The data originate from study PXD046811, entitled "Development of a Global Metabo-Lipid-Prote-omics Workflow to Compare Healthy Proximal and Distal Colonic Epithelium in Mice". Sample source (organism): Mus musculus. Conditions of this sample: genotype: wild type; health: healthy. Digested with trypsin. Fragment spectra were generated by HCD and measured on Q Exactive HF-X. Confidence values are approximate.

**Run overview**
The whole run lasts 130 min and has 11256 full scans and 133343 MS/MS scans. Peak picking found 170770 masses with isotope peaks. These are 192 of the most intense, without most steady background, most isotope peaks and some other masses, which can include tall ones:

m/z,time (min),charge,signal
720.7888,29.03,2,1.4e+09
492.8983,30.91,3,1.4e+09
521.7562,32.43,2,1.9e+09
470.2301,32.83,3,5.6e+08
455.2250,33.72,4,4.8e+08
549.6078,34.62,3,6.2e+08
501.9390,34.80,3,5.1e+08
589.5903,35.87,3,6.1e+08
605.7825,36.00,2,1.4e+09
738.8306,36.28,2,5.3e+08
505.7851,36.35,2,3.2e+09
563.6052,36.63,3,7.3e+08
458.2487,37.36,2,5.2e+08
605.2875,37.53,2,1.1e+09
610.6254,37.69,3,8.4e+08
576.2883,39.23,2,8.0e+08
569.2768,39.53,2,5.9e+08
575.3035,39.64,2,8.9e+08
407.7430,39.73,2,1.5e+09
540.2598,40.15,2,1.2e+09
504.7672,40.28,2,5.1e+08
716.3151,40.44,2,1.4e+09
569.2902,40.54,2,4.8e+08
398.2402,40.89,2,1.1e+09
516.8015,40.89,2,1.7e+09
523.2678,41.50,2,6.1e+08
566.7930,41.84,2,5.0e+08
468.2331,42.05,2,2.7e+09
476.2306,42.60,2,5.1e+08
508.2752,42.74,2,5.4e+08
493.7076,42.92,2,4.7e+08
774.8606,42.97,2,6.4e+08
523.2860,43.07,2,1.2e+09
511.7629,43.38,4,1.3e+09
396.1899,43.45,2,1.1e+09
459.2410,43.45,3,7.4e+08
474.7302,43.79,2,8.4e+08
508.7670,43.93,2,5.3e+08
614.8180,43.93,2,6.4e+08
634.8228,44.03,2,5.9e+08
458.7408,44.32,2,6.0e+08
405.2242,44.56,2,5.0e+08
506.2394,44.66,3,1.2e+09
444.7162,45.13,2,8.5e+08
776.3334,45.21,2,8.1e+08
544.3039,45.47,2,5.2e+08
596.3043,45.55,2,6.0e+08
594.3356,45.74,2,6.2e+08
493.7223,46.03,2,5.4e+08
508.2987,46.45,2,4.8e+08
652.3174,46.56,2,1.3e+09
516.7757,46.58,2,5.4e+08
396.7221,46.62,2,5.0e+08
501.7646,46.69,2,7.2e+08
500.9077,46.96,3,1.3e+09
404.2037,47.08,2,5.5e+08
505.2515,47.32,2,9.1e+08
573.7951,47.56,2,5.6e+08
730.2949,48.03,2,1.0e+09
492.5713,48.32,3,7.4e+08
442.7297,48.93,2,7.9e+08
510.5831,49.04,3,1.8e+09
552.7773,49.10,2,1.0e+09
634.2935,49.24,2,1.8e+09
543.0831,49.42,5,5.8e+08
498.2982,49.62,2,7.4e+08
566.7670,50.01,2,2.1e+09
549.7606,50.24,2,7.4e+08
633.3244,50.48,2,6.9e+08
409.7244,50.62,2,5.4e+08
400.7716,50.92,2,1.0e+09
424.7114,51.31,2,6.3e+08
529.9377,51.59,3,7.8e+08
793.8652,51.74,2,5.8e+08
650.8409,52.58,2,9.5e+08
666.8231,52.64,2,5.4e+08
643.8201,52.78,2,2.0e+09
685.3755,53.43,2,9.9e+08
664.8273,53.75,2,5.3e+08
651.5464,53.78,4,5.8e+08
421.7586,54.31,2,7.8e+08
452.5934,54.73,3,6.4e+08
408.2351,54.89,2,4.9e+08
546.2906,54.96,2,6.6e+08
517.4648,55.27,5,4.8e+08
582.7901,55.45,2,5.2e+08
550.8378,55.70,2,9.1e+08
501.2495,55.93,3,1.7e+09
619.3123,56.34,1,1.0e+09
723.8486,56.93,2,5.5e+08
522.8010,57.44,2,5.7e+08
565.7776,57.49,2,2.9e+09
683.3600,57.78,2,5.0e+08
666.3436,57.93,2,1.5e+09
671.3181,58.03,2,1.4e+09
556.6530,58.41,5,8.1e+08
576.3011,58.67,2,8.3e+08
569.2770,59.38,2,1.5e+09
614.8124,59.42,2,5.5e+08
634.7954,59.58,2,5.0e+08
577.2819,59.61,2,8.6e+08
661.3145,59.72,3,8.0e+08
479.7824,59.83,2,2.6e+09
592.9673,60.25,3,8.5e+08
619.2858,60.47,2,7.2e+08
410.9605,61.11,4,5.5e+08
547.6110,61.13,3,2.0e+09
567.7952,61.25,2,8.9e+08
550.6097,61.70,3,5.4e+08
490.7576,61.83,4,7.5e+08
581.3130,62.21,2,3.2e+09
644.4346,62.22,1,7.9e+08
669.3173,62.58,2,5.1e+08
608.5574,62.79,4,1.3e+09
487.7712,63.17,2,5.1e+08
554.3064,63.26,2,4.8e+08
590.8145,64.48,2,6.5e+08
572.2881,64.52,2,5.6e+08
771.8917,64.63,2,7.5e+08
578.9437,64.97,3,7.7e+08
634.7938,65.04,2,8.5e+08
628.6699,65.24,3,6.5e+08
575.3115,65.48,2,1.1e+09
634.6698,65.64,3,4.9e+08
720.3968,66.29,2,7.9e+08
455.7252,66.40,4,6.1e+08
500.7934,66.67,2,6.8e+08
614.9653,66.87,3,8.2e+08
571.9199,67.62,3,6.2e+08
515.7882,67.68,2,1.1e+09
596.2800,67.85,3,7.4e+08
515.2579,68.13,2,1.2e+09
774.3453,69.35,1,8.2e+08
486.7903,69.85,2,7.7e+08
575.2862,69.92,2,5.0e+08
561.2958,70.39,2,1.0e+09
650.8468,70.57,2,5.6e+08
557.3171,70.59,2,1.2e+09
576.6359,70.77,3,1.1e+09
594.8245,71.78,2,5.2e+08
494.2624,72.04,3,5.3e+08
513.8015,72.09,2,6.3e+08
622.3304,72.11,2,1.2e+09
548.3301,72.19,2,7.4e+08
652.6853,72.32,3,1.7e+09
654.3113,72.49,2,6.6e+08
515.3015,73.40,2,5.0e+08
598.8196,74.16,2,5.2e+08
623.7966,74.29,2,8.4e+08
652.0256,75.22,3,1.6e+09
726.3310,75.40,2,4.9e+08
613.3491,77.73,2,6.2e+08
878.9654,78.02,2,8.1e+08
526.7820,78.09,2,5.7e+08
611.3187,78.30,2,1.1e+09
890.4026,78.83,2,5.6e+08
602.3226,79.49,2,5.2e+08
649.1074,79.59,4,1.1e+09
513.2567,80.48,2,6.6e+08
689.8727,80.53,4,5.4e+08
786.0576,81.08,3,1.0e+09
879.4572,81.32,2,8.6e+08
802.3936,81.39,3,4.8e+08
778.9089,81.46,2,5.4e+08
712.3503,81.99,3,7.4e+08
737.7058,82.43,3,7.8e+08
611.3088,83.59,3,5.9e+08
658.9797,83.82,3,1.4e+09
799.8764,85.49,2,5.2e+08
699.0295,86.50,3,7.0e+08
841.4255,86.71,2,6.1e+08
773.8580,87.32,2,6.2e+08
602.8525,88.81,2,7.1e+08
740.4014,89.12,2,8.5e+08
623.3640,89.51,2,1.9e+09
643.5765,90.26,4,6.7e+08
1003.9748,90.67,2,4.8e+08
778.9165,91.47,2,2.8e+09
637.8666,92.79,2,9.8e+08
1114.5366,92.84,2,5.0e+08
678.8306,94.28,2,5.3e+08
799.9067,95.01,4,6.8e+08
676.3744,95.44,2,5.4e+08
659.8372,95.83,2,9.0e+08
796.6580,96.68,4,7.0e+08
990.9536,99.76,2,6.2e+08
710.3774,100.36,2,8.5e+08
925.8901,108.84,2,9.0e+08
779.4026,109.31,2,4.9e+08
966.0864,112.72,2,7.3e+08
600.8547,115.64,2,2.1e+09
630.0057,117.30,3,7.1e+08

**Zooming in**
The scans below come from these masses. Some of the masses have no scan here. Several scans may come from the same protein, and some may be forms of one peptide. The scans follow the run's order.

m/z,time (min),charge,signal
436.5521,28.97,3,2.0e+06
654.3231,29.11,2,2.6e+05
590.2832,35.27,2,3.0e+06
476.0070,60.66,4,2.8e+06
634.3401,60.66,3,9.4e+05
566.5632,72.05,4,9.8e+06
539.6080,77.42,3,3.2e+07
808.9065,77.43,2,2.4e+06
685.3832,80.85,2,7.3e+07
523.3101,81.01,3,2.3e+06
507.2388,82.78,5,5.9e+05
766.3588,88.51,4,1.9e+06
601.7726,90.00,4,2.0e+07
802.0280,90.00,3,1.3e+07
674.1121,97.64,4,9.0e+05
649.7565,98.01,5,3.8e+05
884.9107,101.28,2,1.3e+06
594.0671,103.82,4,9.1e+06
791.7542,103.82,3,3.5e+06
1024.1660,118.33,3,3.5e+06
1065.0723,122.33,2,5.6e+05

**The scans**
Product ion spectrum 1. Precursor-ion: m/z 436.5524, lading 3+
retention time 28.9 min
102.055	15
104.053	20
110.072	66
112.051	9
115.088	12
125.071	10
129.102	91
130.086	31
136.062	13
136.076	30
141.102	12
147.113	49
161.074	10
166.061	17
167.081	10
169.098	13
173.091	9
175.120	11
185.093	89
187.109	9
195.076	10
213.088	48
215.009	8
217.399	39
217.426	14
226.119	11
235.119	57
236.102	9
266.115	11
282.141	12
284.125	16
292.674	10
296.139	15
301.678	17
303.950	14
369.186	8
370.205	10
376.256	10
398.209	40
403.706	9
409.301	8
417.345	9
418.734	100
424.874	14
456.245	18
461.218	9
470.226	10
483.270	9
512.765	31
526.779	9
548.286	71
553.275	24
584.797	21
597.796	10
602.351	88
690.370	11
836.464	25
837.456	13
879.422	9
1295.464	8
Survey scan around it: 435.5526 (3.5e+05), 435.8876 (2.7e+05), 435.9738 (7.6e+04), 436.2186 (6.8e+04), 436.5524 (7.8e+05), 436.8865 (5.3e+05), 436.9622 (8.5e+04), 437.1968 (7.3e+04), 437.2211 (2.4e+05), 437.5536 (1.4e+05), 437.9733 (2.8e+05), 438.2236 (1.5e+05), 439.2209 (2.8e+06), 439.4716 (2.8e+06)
Likeliest peptide: DPAGMPHPETKK
Match probability: 99%
Interpreted peaks:
  418.73 y7^2
  129.10 y1-H2O
  185.09 a2
  602.35 y5
  548.29 y10^2
  110.07 imm. H
  235.12 internal-PH
  147.11 y1
  213.09 b2
  398.21 y11^3
  512.77 y9^2
  130.09 y1-NH3
  836.46 y7
  104.05 imm. M
  456.25 internal-PETK
  301.68 y5^2
  284.13 b3
  102.06 imm. E
  169.10 internal-PA
  141.10 internal-PA-CO
  226.12 internal-PAG
  266.12 b3-H2O
  195.08 b2-H2O
  376.26 y3
  370.21 y6^2
  292.67 y5-H2O^2
  461.22 internal-PHPE

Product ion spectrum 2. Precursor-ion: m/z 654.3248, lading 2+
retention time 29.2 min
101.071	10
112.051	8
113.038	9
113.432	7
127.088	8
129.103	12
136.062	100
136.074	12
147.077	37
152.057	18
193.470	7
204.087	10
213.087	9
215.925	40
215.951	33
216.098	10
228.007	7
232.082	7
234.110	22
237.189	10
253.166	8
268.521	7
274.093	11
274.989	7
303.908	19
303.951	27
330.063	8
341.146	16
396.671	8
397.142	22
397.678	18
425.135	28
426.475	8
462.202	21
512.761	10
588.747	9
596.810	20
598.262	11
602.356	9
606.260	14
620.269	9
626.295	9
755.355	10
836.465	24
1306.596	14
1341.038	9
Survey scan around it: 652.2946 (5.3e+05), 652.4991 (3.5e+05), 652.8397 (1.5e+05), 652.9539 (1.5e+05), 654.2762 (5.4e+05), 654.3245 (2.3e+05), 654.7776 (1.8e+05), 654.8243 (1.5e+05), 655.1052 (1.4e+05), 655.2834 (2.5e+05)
The same neutral mass as scan 1, at another charge and at about the same time. Shared peaks include that scan's b2, y5, y7 and y9^2.
Likeliest peptide: DPAGMPHPETKK
Match probability: 90%
Interpreted peaks:
  836.47 y7
  596.81 y11^2
  341.15 b4
  129.10 y1-H2O
  512.76 y9^2
  213.09 b2
  602.36 y5

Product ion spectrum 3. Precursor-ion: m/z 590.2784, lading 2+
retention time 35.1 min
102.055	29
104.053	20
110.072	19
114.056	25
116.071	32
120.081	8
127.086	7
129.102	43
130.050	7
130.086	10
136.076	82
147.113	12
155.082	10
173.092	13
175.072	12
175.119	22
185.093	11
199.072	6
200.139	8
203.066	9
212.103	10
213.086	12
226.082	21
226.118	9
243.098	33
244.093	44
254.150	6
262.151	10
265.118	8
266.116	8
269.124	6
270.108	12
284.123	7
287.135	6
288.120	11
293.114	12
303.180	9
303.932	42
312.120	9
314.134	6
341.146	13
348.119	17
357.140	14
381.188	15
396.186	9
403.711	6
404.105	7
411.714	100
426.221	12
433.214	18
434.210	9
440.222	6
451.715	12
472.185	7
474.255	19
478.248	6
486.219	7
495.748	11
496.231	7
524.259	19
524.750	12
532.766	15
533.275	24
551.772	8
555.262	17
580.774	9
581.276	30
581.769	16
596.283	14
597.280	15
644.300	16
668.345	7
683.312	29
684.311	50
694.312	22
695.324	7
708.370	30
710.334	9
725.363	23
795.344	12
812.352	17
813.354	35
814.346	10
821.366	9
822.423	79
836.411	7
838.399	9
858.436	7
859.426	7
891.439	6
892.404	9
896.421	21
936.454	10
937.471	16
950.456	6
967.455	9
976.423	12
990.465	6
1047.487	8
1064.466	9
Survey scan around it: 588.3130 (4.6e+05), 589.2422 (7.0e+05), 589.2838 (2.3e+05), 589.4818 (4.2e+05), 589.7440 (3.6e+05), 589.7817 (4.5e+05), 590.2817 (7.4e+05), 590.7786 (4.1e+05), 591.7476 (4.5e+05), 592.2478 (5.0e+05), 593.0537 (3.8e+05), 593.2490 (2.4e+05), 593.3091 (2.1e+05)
Compared with scan 2, the neutral mass is about 128.09 Da lighter. Shared peaks include that scan's b2 and b4. Shifted by that mass, divided by the ion's charge: scan 2's y5 to 474.26 (y4 here), y7 to 708.37 (y6 here), y11^2 to 532.77 (y10^2 here).
Likeliest peptide: DPAGMPHPETK
Match probability: 99%
Interpreted peaks:
  129.10 y1-H2O
  708.37 y6
  581.28 p-H2O^2
  102.06 imm. E
  896.42 y8
  104.05 imm. M
  474.26 y4
  110.07 imm. H
  524.26 y10-NH3^2
  581.77 p-NH3^2
  532.77 y10^2
  341.15 b4
  147.11 y1
  213.09 b2
  185.09 a2
  130.09 y1-NH3
  967.46 y9
  266.12 b3-H2O
  1047.49 y10-NH3
  284.12 b3
  472.19 b5
  950.46 y9-NH3

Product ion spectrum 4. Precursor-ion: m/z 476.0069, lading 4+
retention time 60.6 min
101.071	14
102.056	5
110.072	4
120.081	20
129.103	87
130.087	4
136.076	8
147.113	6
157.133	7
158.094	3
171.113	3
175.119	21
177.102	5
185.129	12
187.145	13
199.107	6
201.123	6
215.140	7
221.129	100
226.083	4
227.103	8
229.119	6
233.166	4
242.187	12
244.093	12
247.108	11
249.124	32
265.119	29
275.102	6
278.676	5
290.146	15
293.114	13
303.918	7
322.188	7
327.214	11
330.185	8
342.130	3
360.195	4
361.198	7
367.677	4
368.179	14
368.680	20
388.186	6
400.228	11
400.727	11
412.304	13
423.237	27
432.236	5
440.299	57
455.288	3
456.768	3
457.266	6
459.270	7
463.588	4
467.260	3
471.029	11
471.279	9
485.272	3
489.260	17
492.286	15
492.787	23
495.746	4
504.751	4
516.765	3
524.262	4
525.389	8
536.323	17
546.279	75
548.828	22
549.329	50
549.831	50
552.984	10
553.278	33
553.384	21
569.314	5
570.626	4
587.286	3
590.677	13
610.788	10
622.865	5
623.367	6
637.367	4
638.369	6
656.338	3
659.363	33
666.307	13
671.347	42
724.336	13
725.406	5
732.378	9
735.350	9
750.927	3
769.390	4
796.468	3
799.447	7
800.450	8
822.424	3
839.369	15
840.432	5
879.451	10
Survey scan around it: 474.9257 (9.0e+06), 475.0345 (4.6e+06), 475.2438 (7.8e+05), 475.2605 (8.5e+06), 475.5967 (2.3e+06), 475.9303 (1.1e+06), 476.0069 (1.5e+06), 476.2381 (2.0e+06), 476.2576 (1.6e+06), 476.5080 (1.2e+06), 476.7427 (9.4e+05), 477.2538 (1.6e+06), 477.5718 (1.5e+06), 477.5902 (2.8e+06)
Likeliest peptide: RVALLQDPEFYEHRK
Match probability: 99%
Interpreted peaks:
  129.10 y1-H2O
  440.30 b4
  553.28 y8^2
  553.38 b5
  120.08 imm. F
  101.07 imm. Q
  666.31 y10-NH3^2
  412.30 a4
  327.21 b3
  879.45 y6
  610.79 y9^2
  732.38 y5
  136.08 imm. Y
  525.39 a5
  147.11 y1
  569.31 y4
  102.06 imm. E
  130.09 y1-NH3
  495.75 y7-H2O^2
  110.07 imm. H
  504.75 y7^2
  796.47 b7
Likely interfering peptide: IKNEVDSTLTFR, charge 3, m/z 474.92; its peaks: y1 175.12, b2 242.19, y2 322.19, y3 423.24, b4 485.27, y4 536.32, y5 637.37

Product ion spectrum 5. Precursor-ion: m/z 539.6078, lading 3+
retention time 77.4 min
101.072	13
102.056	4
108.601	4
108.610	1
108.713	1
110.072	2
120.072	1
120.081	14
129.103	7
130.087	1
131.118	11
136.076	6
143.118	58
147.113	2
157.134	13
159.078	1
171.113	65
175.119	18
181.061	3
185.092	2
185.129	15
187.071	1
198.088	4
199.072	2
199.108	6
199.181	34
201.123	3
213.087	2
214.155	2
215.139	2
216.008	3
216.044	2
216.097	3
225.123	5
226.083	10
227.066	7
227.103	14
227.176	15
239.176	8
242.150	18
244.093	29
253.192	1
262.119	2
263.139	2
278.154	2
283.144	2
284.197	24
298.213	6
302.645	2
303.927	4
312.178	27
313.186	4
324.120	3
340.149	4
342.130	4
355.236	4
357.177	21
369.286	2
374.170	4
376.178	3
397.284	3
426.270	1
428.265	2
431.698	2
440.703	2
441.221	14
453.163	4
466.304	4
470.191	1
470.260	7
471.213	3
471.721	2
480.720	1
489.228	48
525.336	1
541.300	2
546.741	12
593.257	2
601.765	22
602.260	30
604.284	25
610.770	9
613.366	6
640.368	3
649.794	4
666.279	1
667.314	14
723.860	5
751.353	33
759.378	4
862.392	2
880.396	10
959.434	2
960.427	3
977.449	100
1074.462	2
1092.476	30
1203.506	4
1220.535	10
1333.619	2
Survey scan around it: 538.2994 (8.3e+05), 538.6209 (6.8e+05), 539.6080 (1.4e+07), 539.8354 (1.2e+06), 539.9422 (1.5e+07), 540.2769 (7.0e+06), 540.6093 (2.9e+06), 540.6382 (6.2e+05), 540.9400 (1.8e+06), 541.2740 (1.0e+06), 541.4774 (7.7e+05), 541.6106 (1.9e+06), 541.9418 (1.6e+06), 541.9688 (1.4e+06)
Likeliest peptide: VALLQDPEFYEHR
Match probability: 99%
Interpreted peaks:
  977.45 y7
  171.11 b2
  143.12 a2
  489.23 y7^2
  199.18 internal-LL-CO
  751.35 y5
  1092.48 y8
  602.26 y9-NH3^2
  244.09 internal-QD
  312.18 y2
  604.28 y4
  284.20 b3
  601.77 y9-H2O^2
  357.18 internal-LQD
  175.12 y1
  242.15 internal-LQ
  185.13 internal-AL
  227.18 internal-LL
  120.08 imm. F
  667.31 y10^2
  227.10 internal-PE
  441.22 y3
  157.13 internal-AL-CO
  101.07 imm. Q
  546.74 y8^2
  880.40 y6
  1220.54 y9
  610.77 y9^2
  470.26 internal-LLQD
  136.08 imm. Y
  298.21 internal-ALL
  199.11 internal-PE-CO
  723.86 y11^2
  1203.51 y9-NH3
  355.24 internal-LLQ
  759.38 y12^2
  374.17 internal-PEF
  342.13 internal-DPE
  102.06 imm. E
  324.12 internal-DPE-H2O
  216.10 internal-QD-CO
  376.18 y5^2
  397.28 b4
  640.37 b6
  960.43 y7-NH3
  213.09 internal-DP
  959.43 y7-H2O
  369.29 a4
  862.39 y6-H2O
  110.07 imm. H
  185.09 internal-DP-CO
  302.65 y4^2
  214.16 internal-LQ-CO
  431.70 y6-H2O^2
  1333.62 y10
  440.70 y6^2
  1074.46 y8-H2O
  666.28 internal-PEFYE
  426.27 internal-ALLQ
  470.19 internal-QDPE
  525.34 b5
  480.72 y7-NH3^2

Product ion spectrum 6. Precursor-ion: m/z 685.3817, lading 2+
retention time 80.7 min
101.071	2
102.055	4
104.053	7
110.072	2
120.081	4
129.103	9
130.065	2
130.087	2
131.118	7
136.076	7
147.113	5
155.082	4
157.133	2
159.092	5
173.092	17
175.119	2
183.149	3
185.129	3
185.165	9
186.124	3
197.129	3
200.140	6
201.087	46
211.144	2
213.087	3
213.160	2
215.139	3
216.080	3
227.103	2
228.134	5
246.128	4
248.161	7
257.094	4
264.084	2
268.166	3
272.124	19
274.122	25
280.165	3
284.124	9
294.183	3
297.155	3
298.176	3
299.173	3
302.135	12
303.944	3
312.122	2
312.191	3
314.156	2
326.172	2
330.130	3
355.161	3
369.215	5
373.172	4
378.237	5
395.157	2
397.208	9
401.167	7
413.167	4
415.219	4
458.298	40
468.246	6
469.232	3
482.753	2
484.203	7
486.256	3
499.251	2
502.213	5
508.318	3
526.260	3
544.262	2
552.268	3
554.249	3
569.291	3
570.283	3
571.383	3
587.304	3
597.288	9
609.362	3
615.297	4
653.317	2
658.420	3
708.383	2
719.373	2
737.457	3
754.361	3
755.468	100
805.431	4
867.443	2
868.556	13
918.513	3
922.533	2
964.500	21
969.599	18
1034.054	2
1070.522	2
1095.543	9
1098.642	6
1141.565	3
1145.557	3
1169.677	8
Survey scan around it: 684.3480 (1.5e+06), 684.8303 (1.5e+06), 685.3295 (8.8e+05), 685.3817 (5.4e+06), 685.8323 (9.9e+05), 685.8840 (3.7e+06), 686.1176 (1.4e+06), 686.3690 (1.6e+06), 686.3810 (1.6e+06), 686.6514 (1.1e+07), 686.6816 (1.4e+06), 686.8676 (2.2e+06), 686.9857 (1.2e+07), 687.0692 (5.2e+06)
Likeliest peptide: AEAETLPSLPITK
Match probability: 99%
Interpreted peaks:
  755.47 y7
  201.09 b2
  458.30 y4
  272.12 b3
  969.60 y9
  173.09 a2
  868.56 y8
  302.14 internal-AET
  284.12 internal-AET-H2O
  129.10 y1-H2O
  597.29 b6-H2O
  1169.68 y11
  248.16 y2
  484.20 b5-H2O
  401.17 b4
  1098.64 y10
  502.21 b5
  147.11 y1
  378.24 y7^2
  615.30 b6
  102.06 imm. E
  373.17 a4
  415.22 internal-AETL
  294.18 internal-TLP-H2O
  571.38 y5
  312.19 internal-TLP
  658.42 y6
  330.13 internal-EAE
  280.17 internal-LPS-H2O
  215.14 internal-TL
  737.46 y7-H2O
  587.30 a6
  183.15 internal-LP-CO
  197.13 internal-TL-H2O
  609.36 internal-PSLPIT
  298.18 internal-LPS
  211.14 internal-LP
  130.09 y1-NH3
  312.12 internal-EAE-H2O
Likely interfering peptide: IC[Carbamidomethyl]MPLTVDEYK, charge 2, m/z 684.83; its peaks: b2 274.12, y4 554.25, y5 653.32, y6 754.36, y7 867.44, y8 964.50, y9 1095.54

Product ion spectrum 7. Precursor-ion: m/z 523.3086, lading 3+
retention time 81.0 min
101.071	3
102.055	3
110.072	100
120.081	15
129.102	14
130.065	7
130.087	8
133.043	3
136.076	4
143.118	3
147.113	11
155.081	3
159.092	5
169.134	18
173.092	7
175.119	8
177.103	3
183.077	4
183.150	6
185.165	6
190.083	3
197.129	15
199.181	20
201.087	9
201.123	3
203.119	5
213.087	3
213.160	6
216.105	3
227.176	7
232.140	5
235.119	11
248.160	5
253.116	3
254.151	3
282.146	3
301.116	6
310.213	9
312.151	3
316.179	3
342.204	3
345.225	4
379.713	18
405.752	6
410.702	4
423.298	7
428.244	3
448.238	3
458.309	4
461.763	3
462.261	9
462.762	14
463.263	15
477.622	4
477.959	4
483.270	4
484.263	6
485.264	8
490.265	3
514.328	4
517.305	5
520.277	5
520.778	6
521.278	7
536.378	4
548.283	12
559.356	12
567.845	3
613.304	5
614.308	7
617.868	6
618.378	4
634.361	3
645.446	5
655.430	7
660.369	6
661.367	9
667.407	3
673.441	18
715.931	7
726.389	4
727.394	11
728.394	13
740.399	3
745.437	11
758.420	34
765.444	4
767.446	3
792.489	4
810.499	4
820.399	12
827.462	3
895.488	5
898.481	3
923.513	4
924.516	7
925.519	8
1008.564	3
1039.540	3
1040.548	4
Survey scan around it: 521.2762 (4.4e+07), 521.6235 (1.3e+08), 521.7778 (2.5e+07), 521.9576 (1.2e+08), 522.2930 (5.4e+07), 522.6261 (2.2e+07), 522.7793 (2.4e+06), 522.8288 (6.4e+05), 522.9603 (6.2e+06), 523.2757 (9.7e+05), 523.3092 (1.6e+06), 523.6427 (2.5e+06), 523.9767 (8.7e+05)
Likeliest peptide: HPVLLLHPLGGWTK
Match probability: 99%
Interpreted peaks:
  110.07 imm. H
  758.42 y7
  673.44 b6
  379.71 y7^2
  129.10 y1-H2O
  548.28 y5
  235.12 b2
  147.11 y1
  310.21 internal-PVL
  661.37 y6
  130.09 y1-NH3
  423.30 internal-PVLL
  655.43 b6-H2O
  715.93 y13^2
  405.75 b7^2
  617.87 y11^2
  517.31 p-H2O^3
  248.16 y2
  895.49 y8
  159.09 imm. W
  645.45 a6
  792.49 b7-H2O
  536.38 internal-PVLLL
  810.50 b7
  477.96 y13^3 isotope
  477.62 y13^3
  667.41 y12^2
  316.18 b3-H2O
  1008.56 y9
  567.85 b11^2

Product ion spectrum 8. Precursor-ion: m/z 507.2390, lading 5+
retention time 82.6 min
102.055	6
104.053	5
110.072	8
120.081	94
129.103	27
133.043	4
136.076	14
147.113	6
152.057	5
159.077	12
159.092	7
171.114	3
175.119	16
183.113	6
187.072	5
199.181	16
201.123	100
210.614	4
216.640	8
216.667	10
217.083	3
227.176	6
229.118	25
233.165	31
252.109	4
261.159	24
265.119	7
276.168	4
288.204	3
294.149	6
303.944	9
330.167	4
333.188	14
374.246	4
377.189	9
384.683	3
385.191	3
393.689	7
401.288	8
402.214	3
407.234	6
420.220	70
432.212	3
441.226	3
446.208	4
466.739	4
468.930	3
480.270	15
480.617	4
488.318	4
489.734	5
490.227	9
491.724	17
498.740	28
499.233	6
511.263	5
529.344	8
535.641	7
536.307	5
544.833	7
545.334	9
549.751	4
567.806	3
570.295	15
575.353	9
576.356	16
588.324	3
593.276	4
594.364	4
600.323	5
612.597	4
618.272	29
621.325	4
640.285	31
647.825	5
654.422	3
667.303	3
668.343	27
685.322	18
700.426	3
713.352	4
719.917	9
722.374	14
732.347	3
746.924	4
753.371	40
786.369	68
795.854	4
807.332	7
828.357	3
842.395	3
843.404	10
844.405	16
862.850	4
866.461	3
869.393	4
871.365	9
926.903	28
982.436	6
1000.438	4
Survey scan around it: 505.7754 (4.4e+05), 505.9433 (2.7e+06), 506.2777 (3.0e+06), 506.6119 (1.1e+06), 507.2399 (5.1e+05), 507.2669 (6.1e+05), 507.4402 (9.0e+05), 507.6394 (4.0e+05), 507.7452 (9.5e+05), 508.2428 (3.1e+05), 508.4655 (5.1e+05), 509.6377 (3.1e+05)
Likeliest peptide: KAMDFYDPARHEEFDFISGTR
Match probability: 99%
Interpreted peaks:
  120.08 imm. F
  420.22 y4
  618.27 b15^3
  926.90 b15^2
  175.12 y1
  333.19 y3
  136.08 imm. Y
  871.37 b7
  110.07 imm. H
  102.06 imm. E
  183.11 b2-NH3
  104.05 imm. M
  276.17 y2
  593.28 b5
  795.85 b13^2
  869.39 b14^2
  446.21 b4
  210.61 y4^2
  1000.44 b16^2
  402.21 y4-H2O

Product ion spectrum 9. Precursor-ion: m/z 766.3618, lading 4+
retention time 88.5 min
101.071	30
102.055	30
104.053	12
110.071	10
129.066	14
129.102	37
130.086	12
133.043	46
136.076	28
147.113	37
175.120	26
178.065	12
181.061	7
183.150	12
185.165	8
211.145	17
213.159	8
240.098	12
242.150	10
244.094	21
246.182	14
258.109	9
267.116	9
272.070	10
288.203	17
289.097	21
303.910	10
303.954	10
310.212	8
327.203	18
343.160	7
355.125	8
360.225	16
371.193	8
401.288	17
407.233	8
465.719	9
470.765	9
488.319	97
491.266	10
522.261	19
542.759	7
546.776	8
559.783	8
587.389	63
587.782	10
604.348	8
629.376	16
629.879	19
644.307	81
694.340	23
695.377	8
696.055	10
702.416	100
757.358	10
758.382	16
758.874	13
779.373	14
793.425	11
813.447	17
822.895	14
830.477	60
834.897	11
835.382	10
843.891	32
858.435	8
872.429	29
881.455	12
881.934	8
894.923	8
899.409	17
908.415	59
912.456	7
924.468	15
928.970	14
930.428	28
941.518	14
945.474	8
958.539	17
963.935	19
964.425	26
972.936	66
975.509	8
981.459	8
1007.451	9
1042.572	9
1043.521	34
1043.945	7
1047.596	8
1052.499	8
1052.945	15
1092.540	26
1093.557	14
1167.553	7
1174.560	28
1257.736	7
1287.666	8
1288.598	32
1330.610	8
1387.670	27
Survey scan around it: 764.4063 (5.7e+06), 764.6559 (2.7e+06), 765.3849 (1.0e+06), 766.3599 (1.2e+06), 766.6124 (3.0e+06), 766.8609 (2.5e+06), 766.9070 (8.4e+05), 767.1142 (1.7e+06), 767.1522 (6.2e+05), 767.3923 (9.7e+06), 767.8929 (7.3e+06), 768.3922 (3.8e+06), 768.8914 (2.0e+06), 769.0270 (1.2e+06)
Likeliest peptide: ENVKEYLQTHWEEEEC[Carbamidomethyl]QQDVSLLR
Match probability: 99%
Interpreted peaks:
  702.42 y6
  488.32 y4
  972.94 b15^2
  587.39 y5
  830.48 y7
  908.42 b14^2
  133.04 imm. C(cam)
  843.89 b13^2
  102.06 a1
  101.07 imm. Q
  136.08 imm. Y
  175.12 y1
  964.43 b15-NH3^2
  244.09 b2
  289.10 internal-C[Carbamidomethyl]Q
  963.94 b15-H2O^2
  958.54 y8
  401.29 y3
  813.45 y7-NH3
  288.20 y2
  899.41 b14-H2O^2
  1052.95 b16^2
  941.52 y8-NH3
  779.37 b12^2
  834.90 b13-H2O^2
  835.38 b13-NH3^2
  110.07 imm. H
  242.15 internal-LQ
  470.77 y8-H2O^2
  407.23 y7-NH3^2
  559.78 y9^2
  858.44 b7-H2O
  343.16 b3
  1043.95 b16-H2O^2
Likely interfering peptide: TTYDQMYNDLLR, charge 2, m/z 766.85; its peaks: y6 793.43, y7 924.47, y9 1167.55, y10 1330.61

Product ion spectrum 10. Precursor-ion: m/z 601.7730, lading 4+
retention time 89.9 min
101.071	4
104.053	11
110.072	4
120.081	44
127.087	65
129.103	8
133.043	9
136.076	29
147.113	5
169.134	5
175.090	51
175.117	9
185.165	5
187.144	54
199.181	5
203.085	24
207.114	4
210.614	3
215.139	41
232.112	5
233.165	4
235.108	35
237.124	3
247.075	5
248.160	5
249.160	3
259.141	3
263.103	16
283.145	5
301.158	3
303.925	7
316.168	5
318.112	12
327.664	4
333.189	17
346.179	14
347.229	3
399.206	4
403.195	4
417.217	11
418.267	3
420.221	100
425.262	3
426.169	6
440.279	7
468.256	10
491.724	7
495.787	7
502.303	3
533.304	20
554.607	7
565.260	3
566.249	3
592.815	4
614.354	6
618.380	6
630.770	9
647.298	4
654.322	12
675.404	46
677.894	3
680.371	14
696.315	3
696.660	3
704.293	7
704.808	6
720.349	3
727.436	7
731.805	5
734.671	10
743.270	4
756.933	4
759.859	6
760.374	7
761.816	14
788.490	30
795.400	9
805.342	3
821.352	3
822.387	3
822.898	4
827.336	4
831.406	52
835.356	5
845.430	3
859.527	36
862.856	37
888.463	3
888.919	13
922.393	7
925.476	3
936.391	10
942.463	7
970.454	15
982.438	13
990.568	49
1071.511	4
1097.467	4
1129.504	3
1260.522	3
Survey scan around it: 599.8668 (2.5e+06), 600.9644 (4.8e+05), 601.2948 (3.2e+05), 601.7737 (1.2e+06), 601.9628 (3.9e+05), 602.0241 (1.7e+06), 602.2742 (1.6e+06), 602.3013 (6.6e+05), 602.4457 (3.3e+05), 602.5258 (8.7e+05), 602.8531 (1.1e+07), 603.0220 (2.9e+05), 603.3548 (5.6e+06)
Compared with scan 8, this peptide measures about 128.10 Da lighter. Recurring here: that scan's y1, y3, y4 and y4^2. Moved by the same mass, divided by the ion's charge: that scan's b4 to 318.11 (b3 here), b7 to 743.27 (b6 here), b13^2 to 731.81 (b12^2 here), b14^2 to 805.34 (b13^2 here), b15^2 to 862.86 (b14^2 here).
Likeliest peptide: AMDFYDPARHEEFDFISGTR
Match probability: 99%
Interpreted peaks:
  420.22 y4
  831.41 y14^2
  175.09 a2
  120.08 imm. F
  862.86 b14^2
  235.11 internal-DF-CO
  136.08 imm. Y
  203.09 b2
  533.30 y5
  333.19 y3
  263.10 internal-DF
  970.45 y16^2
  680.37 y6
  888.92 y15^2
  318.11 b3
  104.05 imm. M
  936.39 b15^2
  734.67 y18^3
  175.12 y1
  795.40 y7
  554.61 y14^3
  942.46 y8
  426.17 internal-DFY
  731.81 b12^2
  247.08 internal-MD
  647.30 y16^3
  822.90 y14-NH3^2
  110.07 imm. H
  1071.51 y9
  743.27 b6
  403.20 y4-NH3
  210.61 y4^2
  805.34 b13^2
  259.14 y2-NH3

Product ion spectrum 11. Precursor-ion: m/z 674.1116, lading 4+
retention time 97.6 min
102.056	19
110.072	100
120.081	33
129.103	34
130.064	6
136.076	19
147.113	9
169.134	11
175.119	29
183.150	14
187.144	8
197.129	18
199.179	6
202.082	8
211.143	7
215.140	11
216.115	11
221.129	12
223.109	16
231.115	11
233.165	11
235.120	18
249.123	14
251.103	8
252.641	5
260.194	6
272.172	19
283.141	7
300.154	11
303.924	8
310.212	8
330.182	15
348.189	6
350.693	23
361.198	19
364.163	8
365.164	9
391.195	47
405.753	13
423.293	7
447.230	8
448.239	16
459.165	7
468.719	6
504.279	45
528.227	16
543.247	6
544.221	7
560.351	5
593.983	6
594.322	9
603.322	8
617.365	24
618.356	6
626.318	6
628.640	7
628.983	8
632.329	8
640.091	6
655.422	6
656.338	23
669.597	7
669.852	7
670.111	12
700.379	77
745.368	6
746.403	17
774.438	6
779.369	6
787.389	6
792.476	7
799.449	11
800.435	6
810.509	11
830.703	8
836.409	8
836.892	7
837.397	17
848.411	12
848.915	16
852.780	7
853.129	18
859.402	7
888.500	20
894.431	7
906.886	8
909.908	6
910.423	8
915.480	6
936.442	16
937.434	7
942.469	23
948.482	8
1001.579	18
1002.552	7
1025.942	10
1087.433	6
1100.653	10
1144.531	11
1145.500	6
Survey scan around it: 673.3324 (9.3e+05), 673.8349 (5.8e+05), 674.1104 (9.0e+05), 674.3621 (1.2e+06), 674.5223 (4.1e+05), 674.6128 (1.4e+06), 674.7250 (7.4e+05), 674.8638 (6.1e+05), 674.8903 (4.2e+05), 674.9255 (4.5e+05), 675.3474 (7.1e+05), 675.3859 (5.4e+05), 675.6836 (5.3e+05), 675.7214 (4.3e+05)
Relative to scan 7, this peptide measures about 1125.51 Da heavier. Recurring here: scan 7's b2, b7 and b7^2. Shifted by that mass, divided by the ion's charge: that scan's y7^2 to 942.47 (y16^2 here), y13^3 to 852.78 (y22^3 here).
Likeliest peptide: HPVLLLHPLGGWTKDDDVPLEWR
Match probability: 99%
Interpreted peaks:
  110.07 imm. H
  700.38 y5
  175.12 y1
  350.69 y5^2
  942.47 y16^2
  102.06 imm. E
  361.20 y2
  235.12 b2
  837.40 y14^2
  405.75 b7^2
  1144.53 y9
  799.45 y6
  810.51 b7
  594.32 b16^3 isotope
  603.32 y4
  632.33 b17^3
  310.21 internal-PVL
  669.85 p-NH3^4
  792.48 b7-H2O
  852.78 y22^3
  669.60 p-H2O^4
  628.64 y16^3
  655.42 b6-H2O
  593.98 b16^3
  560.35 b5
Likely interfering peptide: EDTEEHHLRDYFEEYGKIDTIEIITDR, charge 5, m/z 674.12; its peaks: y3 391.20, y4 504.28, y5 617.37, y6 746.40

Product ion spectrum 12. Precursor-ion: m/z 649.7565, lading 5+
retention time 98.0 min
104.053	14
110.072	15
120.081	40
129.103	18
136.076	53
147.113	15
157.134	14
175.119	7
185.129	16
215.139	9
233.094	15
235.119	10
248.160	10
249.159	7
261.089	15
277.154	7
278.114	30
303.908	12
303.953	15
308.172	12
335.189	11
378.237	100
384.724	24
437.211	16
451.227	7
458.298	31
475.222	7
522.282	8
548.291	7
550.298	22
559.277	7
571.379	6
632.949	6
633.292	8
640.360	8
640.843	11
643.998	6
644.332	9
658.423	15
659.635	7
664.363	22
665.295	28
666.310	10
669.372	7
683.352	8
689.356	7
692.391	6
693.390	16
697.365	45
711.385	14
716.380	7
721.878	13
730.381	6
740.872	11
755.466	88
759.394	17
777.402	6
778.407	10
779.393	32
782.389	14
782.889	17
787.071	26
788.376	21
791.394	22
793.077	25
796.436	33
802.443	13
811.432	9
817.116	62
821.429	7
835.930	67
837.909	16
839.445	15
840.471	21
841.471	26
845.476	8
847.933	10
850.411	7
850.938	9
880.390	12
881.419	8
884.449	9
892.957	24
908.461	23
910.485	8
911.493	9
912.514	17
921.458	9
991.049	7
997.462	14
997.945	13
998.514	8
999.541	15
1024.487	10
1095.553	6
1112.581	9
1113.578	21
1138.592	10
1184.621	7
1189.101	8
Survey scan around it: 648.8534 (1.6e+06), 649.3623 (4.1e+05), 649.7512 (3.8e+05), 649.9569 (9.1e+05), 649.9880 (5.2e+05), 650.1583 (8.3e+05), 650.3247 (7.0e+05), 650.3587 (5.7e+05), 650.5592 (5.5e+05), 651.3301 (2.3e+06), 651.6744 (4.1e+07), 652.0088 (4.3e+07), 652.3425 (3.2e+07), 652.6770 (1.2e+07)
Relative to scan 6, the neutral mass is about 1875.00 Da heavier. Shared peaks include that scan's y1, y2, y4, y5, y7 and y7^2.
Likeliest peptide: GIHELFVPENKVDQIRAEAETLPSLPITK
Match probability: 99%
Interpreted peaks:
  378.24 y7^2
  755.47 y7
  817.12 y22^3
  697.37 b6
  120.08 imm. F
  796.44 b7
  458.30 y4
  793.08 b21^3
  550.30 b5
  129.10 y1-H2O
  759.39 b20^3
  437.21 b4
  110.07 imm. H
  147.11 y1
  308.17 b3
  248.16 y2
  1138.59 b20^2
  1189.10 b21^2
  991.05 y18^2
  716.38 b19^3
  669.37 a6
  571.38 y5

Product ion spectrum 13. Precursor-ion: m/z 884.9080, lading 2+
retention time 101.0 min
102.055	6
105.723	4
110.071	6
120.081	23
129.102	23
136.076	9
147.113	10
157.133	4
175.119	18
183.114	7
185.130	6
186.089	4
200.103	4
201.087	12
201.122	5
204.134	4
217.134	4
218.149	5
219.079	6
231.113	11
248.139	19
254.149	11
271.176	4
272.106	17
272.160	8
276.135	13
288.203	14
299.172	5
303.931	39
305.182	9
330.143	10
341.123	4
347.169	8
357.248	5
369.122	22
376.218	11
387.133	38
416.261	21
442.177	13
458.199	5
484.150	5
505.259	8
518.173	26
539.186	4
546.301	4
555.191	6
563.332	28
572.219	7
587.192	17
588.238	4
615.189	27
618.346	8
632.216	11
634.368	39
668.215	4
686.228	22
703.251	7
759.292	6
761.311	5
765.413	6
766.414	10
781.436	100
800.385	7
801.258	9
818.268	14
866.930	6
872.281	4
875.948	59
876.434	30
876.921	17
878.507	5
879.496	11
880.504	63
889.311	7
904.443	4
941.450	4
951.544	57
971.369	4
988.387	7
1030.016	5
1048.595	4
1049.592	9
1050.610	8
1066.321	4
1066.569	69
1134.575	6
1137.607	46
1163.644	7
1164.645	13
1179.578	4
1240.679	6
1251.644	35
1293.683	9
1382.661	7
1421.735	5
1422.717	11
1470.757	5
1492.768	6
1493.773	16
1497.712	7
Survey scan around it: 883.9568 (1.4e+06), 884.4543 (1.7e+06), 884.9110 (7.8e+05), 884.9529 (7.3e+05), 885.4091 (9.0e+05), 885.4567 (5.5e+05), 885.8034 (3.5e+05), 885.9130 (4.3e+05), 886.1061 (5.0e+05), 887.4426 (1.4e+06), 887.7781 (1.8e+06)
Likeliest peptide: C[Pyro-carbamidomethyl]KDMNADAVFAFQLR
Match probability: 75%
Interpreted peaks:
  781.44 y6
  1066.57 y9
  880.50 y7
  951.54 y8
  1137.61 y10
  634.37 y5
  387.13 b3
  1251.64 y11
  563.33 y4
  615.19 b5-NH3
  518.17 b4
  120.08 imm. F
  686.23 b6-NH3
  369.12 b3-H2O
  416.26 y3
  248.14 internal-FQ-CO
  175.12 y1
  272.11 b2
  288.20 y2
  276.14 internal-FQ
  632.22 b5
  801.26 b7-NH3
  347.17 internal-AFQ
  703.25 b6
  889.31 b8
  1497.71 y13
  988.39 b9
  271.18 y2-NH3
  971.37 b9-NH3
  546.30 y4-NH3
  186.09 internal-NA

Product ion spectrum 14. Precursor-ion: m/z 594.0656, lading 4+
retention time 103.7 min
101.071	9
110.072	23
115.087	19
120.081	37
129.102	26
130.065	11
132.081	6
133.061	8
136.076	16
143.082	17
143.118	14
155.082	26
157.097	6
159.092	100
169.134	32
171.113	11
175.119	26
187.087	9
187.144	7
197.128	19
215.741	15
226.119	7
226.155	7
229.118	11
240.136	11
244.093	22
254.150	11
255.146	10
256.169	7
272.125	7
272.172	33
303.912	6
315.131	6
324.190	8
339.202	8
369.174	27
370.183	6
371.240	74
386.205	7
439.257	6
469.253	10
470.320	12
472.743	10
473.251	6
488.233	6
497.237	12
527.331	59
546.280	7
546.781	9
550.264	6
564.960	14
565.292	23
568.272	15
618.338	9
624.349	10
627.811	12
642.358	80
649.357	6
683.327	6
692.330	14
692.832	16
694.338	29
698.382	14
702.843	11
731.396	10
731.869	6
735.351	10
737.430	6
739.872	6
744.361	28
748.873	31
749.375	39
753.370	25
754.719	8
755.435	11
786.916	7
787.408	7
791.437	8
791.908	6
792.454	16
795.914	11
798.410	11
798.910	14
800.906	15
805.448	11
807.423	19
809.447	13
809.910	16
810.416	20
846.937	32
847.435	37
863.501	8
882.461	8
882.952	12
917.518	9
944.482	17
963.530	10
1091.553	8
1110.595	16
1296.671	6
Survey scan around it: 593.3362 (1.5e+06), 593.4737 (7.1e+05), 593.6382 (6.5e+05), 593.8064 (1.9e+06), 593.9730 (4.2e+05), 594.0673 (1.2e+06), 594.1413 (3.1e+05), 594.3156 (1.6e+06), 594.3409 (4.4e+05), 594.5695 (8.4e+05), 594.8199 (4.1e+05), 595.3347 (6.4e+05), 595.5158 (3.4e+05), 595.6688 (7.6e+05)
Likeliest peptide: EKEYLQTLHFDTLLDGVVPR
Match probability: 90%
Interpreted peaks:
  642.36 y6
  371.24 y3
  527.33 y5
  120.08 imm. F
  272.17 y2
  694.34 b11-NH3^2
  744.36 b12-H2O^2
  369.17 b3-H2O
  175.12 y1
  753.37 b12^2
  110.07 imm. H
  810.42 b13^2 isotope
  136.08 imm. Y
  809.91 b13^2
  800.91 b13-H2O^2
  755.44 y7
  702.84 b11^2
  240.14 b2-H2O
  624.35 y6-H2O
  255.15 y2-NH3
  101.07 imm. Q
  1091.55 b19-NH3^2
  272.13 internal-DGV
  737.43 y7-H2O

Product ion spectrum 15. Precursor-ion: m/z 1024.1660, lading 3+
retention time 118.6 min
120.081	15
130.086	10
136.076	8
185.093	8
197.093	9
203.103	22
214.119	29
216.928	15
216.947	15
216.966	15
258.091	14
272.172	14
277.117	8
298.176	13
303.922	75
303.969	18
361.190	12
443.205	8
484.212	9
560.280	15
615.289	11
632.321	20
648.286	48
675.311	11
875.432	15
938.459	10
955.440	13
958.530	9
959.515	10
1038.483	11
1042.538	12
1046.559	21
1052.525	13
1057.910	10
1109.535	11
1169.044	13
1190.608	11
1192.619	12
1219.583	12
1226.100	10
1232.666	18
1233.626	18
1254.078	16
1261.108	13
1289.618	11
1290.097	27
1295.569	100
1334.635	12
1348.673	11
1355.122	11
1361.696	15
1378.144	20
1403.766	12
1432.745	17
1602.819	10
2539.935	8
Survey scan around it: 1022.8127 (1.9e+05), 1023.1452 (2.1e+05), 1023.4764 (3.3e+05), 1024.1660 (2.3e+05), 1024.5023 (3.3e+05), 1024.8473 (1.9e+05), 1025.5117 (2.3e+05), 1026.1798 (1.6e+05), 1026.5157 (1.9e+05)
Likeliest peptide: TTISFALEEYLVSHAIPC[Carbamidomethyl]YSLDGDNVR
Match probability: 90%
Interpreted peaks:
  1295.57 y11
  648.29 y11^2
  203.10 b2
  1378.14 y24^2
  875.43 y8
  560.28 y5
  120.08 imm. F
  298.18 b3-H2O
  1169.04 y20^2
  1261.11 y22^2
  1334.64 y23^2
  675.31 y6
  1038.48 y9
  136.08 imm. Y
  185.09 b2-H2O

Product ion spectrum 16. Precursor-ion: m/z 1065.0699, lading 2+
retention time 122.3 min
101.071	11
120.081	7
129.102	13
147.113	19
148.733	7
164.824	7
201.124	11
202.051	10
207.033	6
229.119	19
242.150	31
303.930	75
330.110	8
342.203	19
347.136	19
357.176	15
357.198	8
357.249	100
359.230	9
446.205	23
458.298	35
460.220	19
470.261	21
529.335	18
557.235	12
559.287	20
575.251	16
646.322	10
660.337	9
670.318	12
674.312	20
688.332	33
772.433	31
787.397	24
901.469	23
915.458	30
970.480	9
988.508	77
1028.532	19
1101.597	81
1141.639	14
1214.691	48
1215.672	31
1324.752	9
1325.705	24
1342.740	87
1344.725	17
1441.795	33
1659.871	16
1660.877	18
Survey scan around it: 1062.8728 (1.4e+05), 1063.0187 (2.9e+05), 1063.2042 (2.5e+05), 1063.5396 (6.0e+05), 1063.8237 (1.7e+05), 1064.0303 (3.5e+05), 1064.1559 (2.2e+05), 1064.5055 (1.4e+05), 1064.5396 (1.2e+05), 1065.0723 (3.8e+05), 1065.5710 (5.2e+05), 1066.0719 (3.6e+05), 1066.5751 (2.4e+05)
Likeliest peptide: LDLQW[Dioxidation]VQILSEGWATPLK
Match probability: 90%
Interpreted peaks:
  357.25 y3
  1342.74 y12
  1101.60 y10
  988.51 y9
  1214.69 y11
  458.30 y4
  688.33 b5
  1441.80 y13
  242.15 internal-LQ
  772.43 y7
  915.46 b7
  787.40 b6
  1325.71 y12-NH3
  901.47 y8
  446.21 internal-QW[Dioxidation]V
  470.26 b4
  559.29 internal-LQW[Dioxidation]V
  147.11 y1
  342.20 b3
  229.12 b2
  1028.53 b8
  460.22 internal-LQW[Dioxidation]
  347.14 internal-QW[Dioxidation]
  1660.88 y14 isotope
  529.34 y5
  1659.87 y14
  357.18 internal-DLQ
  1141.64 b9
  129.10 y1-H2O
  670.32 b5-H2O
  101.07 imm. Q
  201.12 a2
  660.34 a5

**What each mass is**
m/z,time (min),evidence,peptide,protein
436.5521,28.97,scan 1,DPAGMPHPETKK,Papss2
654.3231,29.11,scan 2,DPAGMPHPETKK,Papss2
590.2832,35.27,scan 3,DPAGMPHPETK,Papss2
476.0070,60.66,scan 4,RVALLQDPEFYEHRK,Papss2
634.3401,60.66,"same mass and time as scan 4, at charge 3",RVALLQDPEFYEHRK,Papss2
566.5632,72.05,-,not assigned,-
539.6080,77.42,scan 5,VALLQDPEFYEHR,Papss2
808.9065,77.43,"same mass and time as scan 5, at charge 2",VALLQDPEFYEHR,Papss2
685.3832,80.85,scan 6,AEAETLPSLPITK,Papss2
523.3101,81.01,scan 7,HPVLLLHPLGGWTK,Papss2
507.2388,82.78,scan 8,KAMDFYDPARHEEFDFISGTR,Papss2
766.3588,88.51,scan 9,ENVKEYLQTHWEEEEC[Carbamidomethyl]QQDVSLLR,Enoph1
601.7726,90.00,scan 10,AMDFYDPARHEEFDFISGTR,Papss2
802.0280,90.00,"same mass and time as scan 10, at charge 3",AMDFYDPARHEEFDFISGTR,Papss2
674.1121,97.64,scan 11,HPVLLLHPLGGWTKDDDVPLEWR,Papss2
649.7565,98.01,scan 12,GIHELFVPENKVDQIRAEAETLPSLPITK,Papss2
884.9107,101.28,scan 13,C[Pyro-carbamidomethyl]KDMNADAVFAFQLR (uncertain),"Papss2, if the peptide is right"
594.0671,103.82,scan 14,EKEYLQTLHFDTLLDGVVPR,Papss2
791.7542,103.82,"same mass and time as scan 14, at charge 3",EKEYLQTLHFDTLLDGVVPR,Papss2
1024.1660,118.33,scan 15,TTISFALEEYLVSHAIPC[Carbamidomethyl]YSLDGDNVR,Papss2
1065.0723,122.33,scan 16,LDLQW[Dioxidation]VQILSEGWATPLK,Papss2

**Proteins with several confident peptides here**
- Scans 1, 2, 3, 4, 5, 6, 7, 8, 10, 11, 12, 14, 15 and 16: 13 peptides of Bifunctional 3'-phosphoadenosine 5'-phosphosulfate synthase 2 (Papss2, O88428). These scans cover residues 57-83, 224-270, 275-294, 330-344, 442-464, 519-530 and 566-586 of its 621 residues. Scan 13 may belong here too.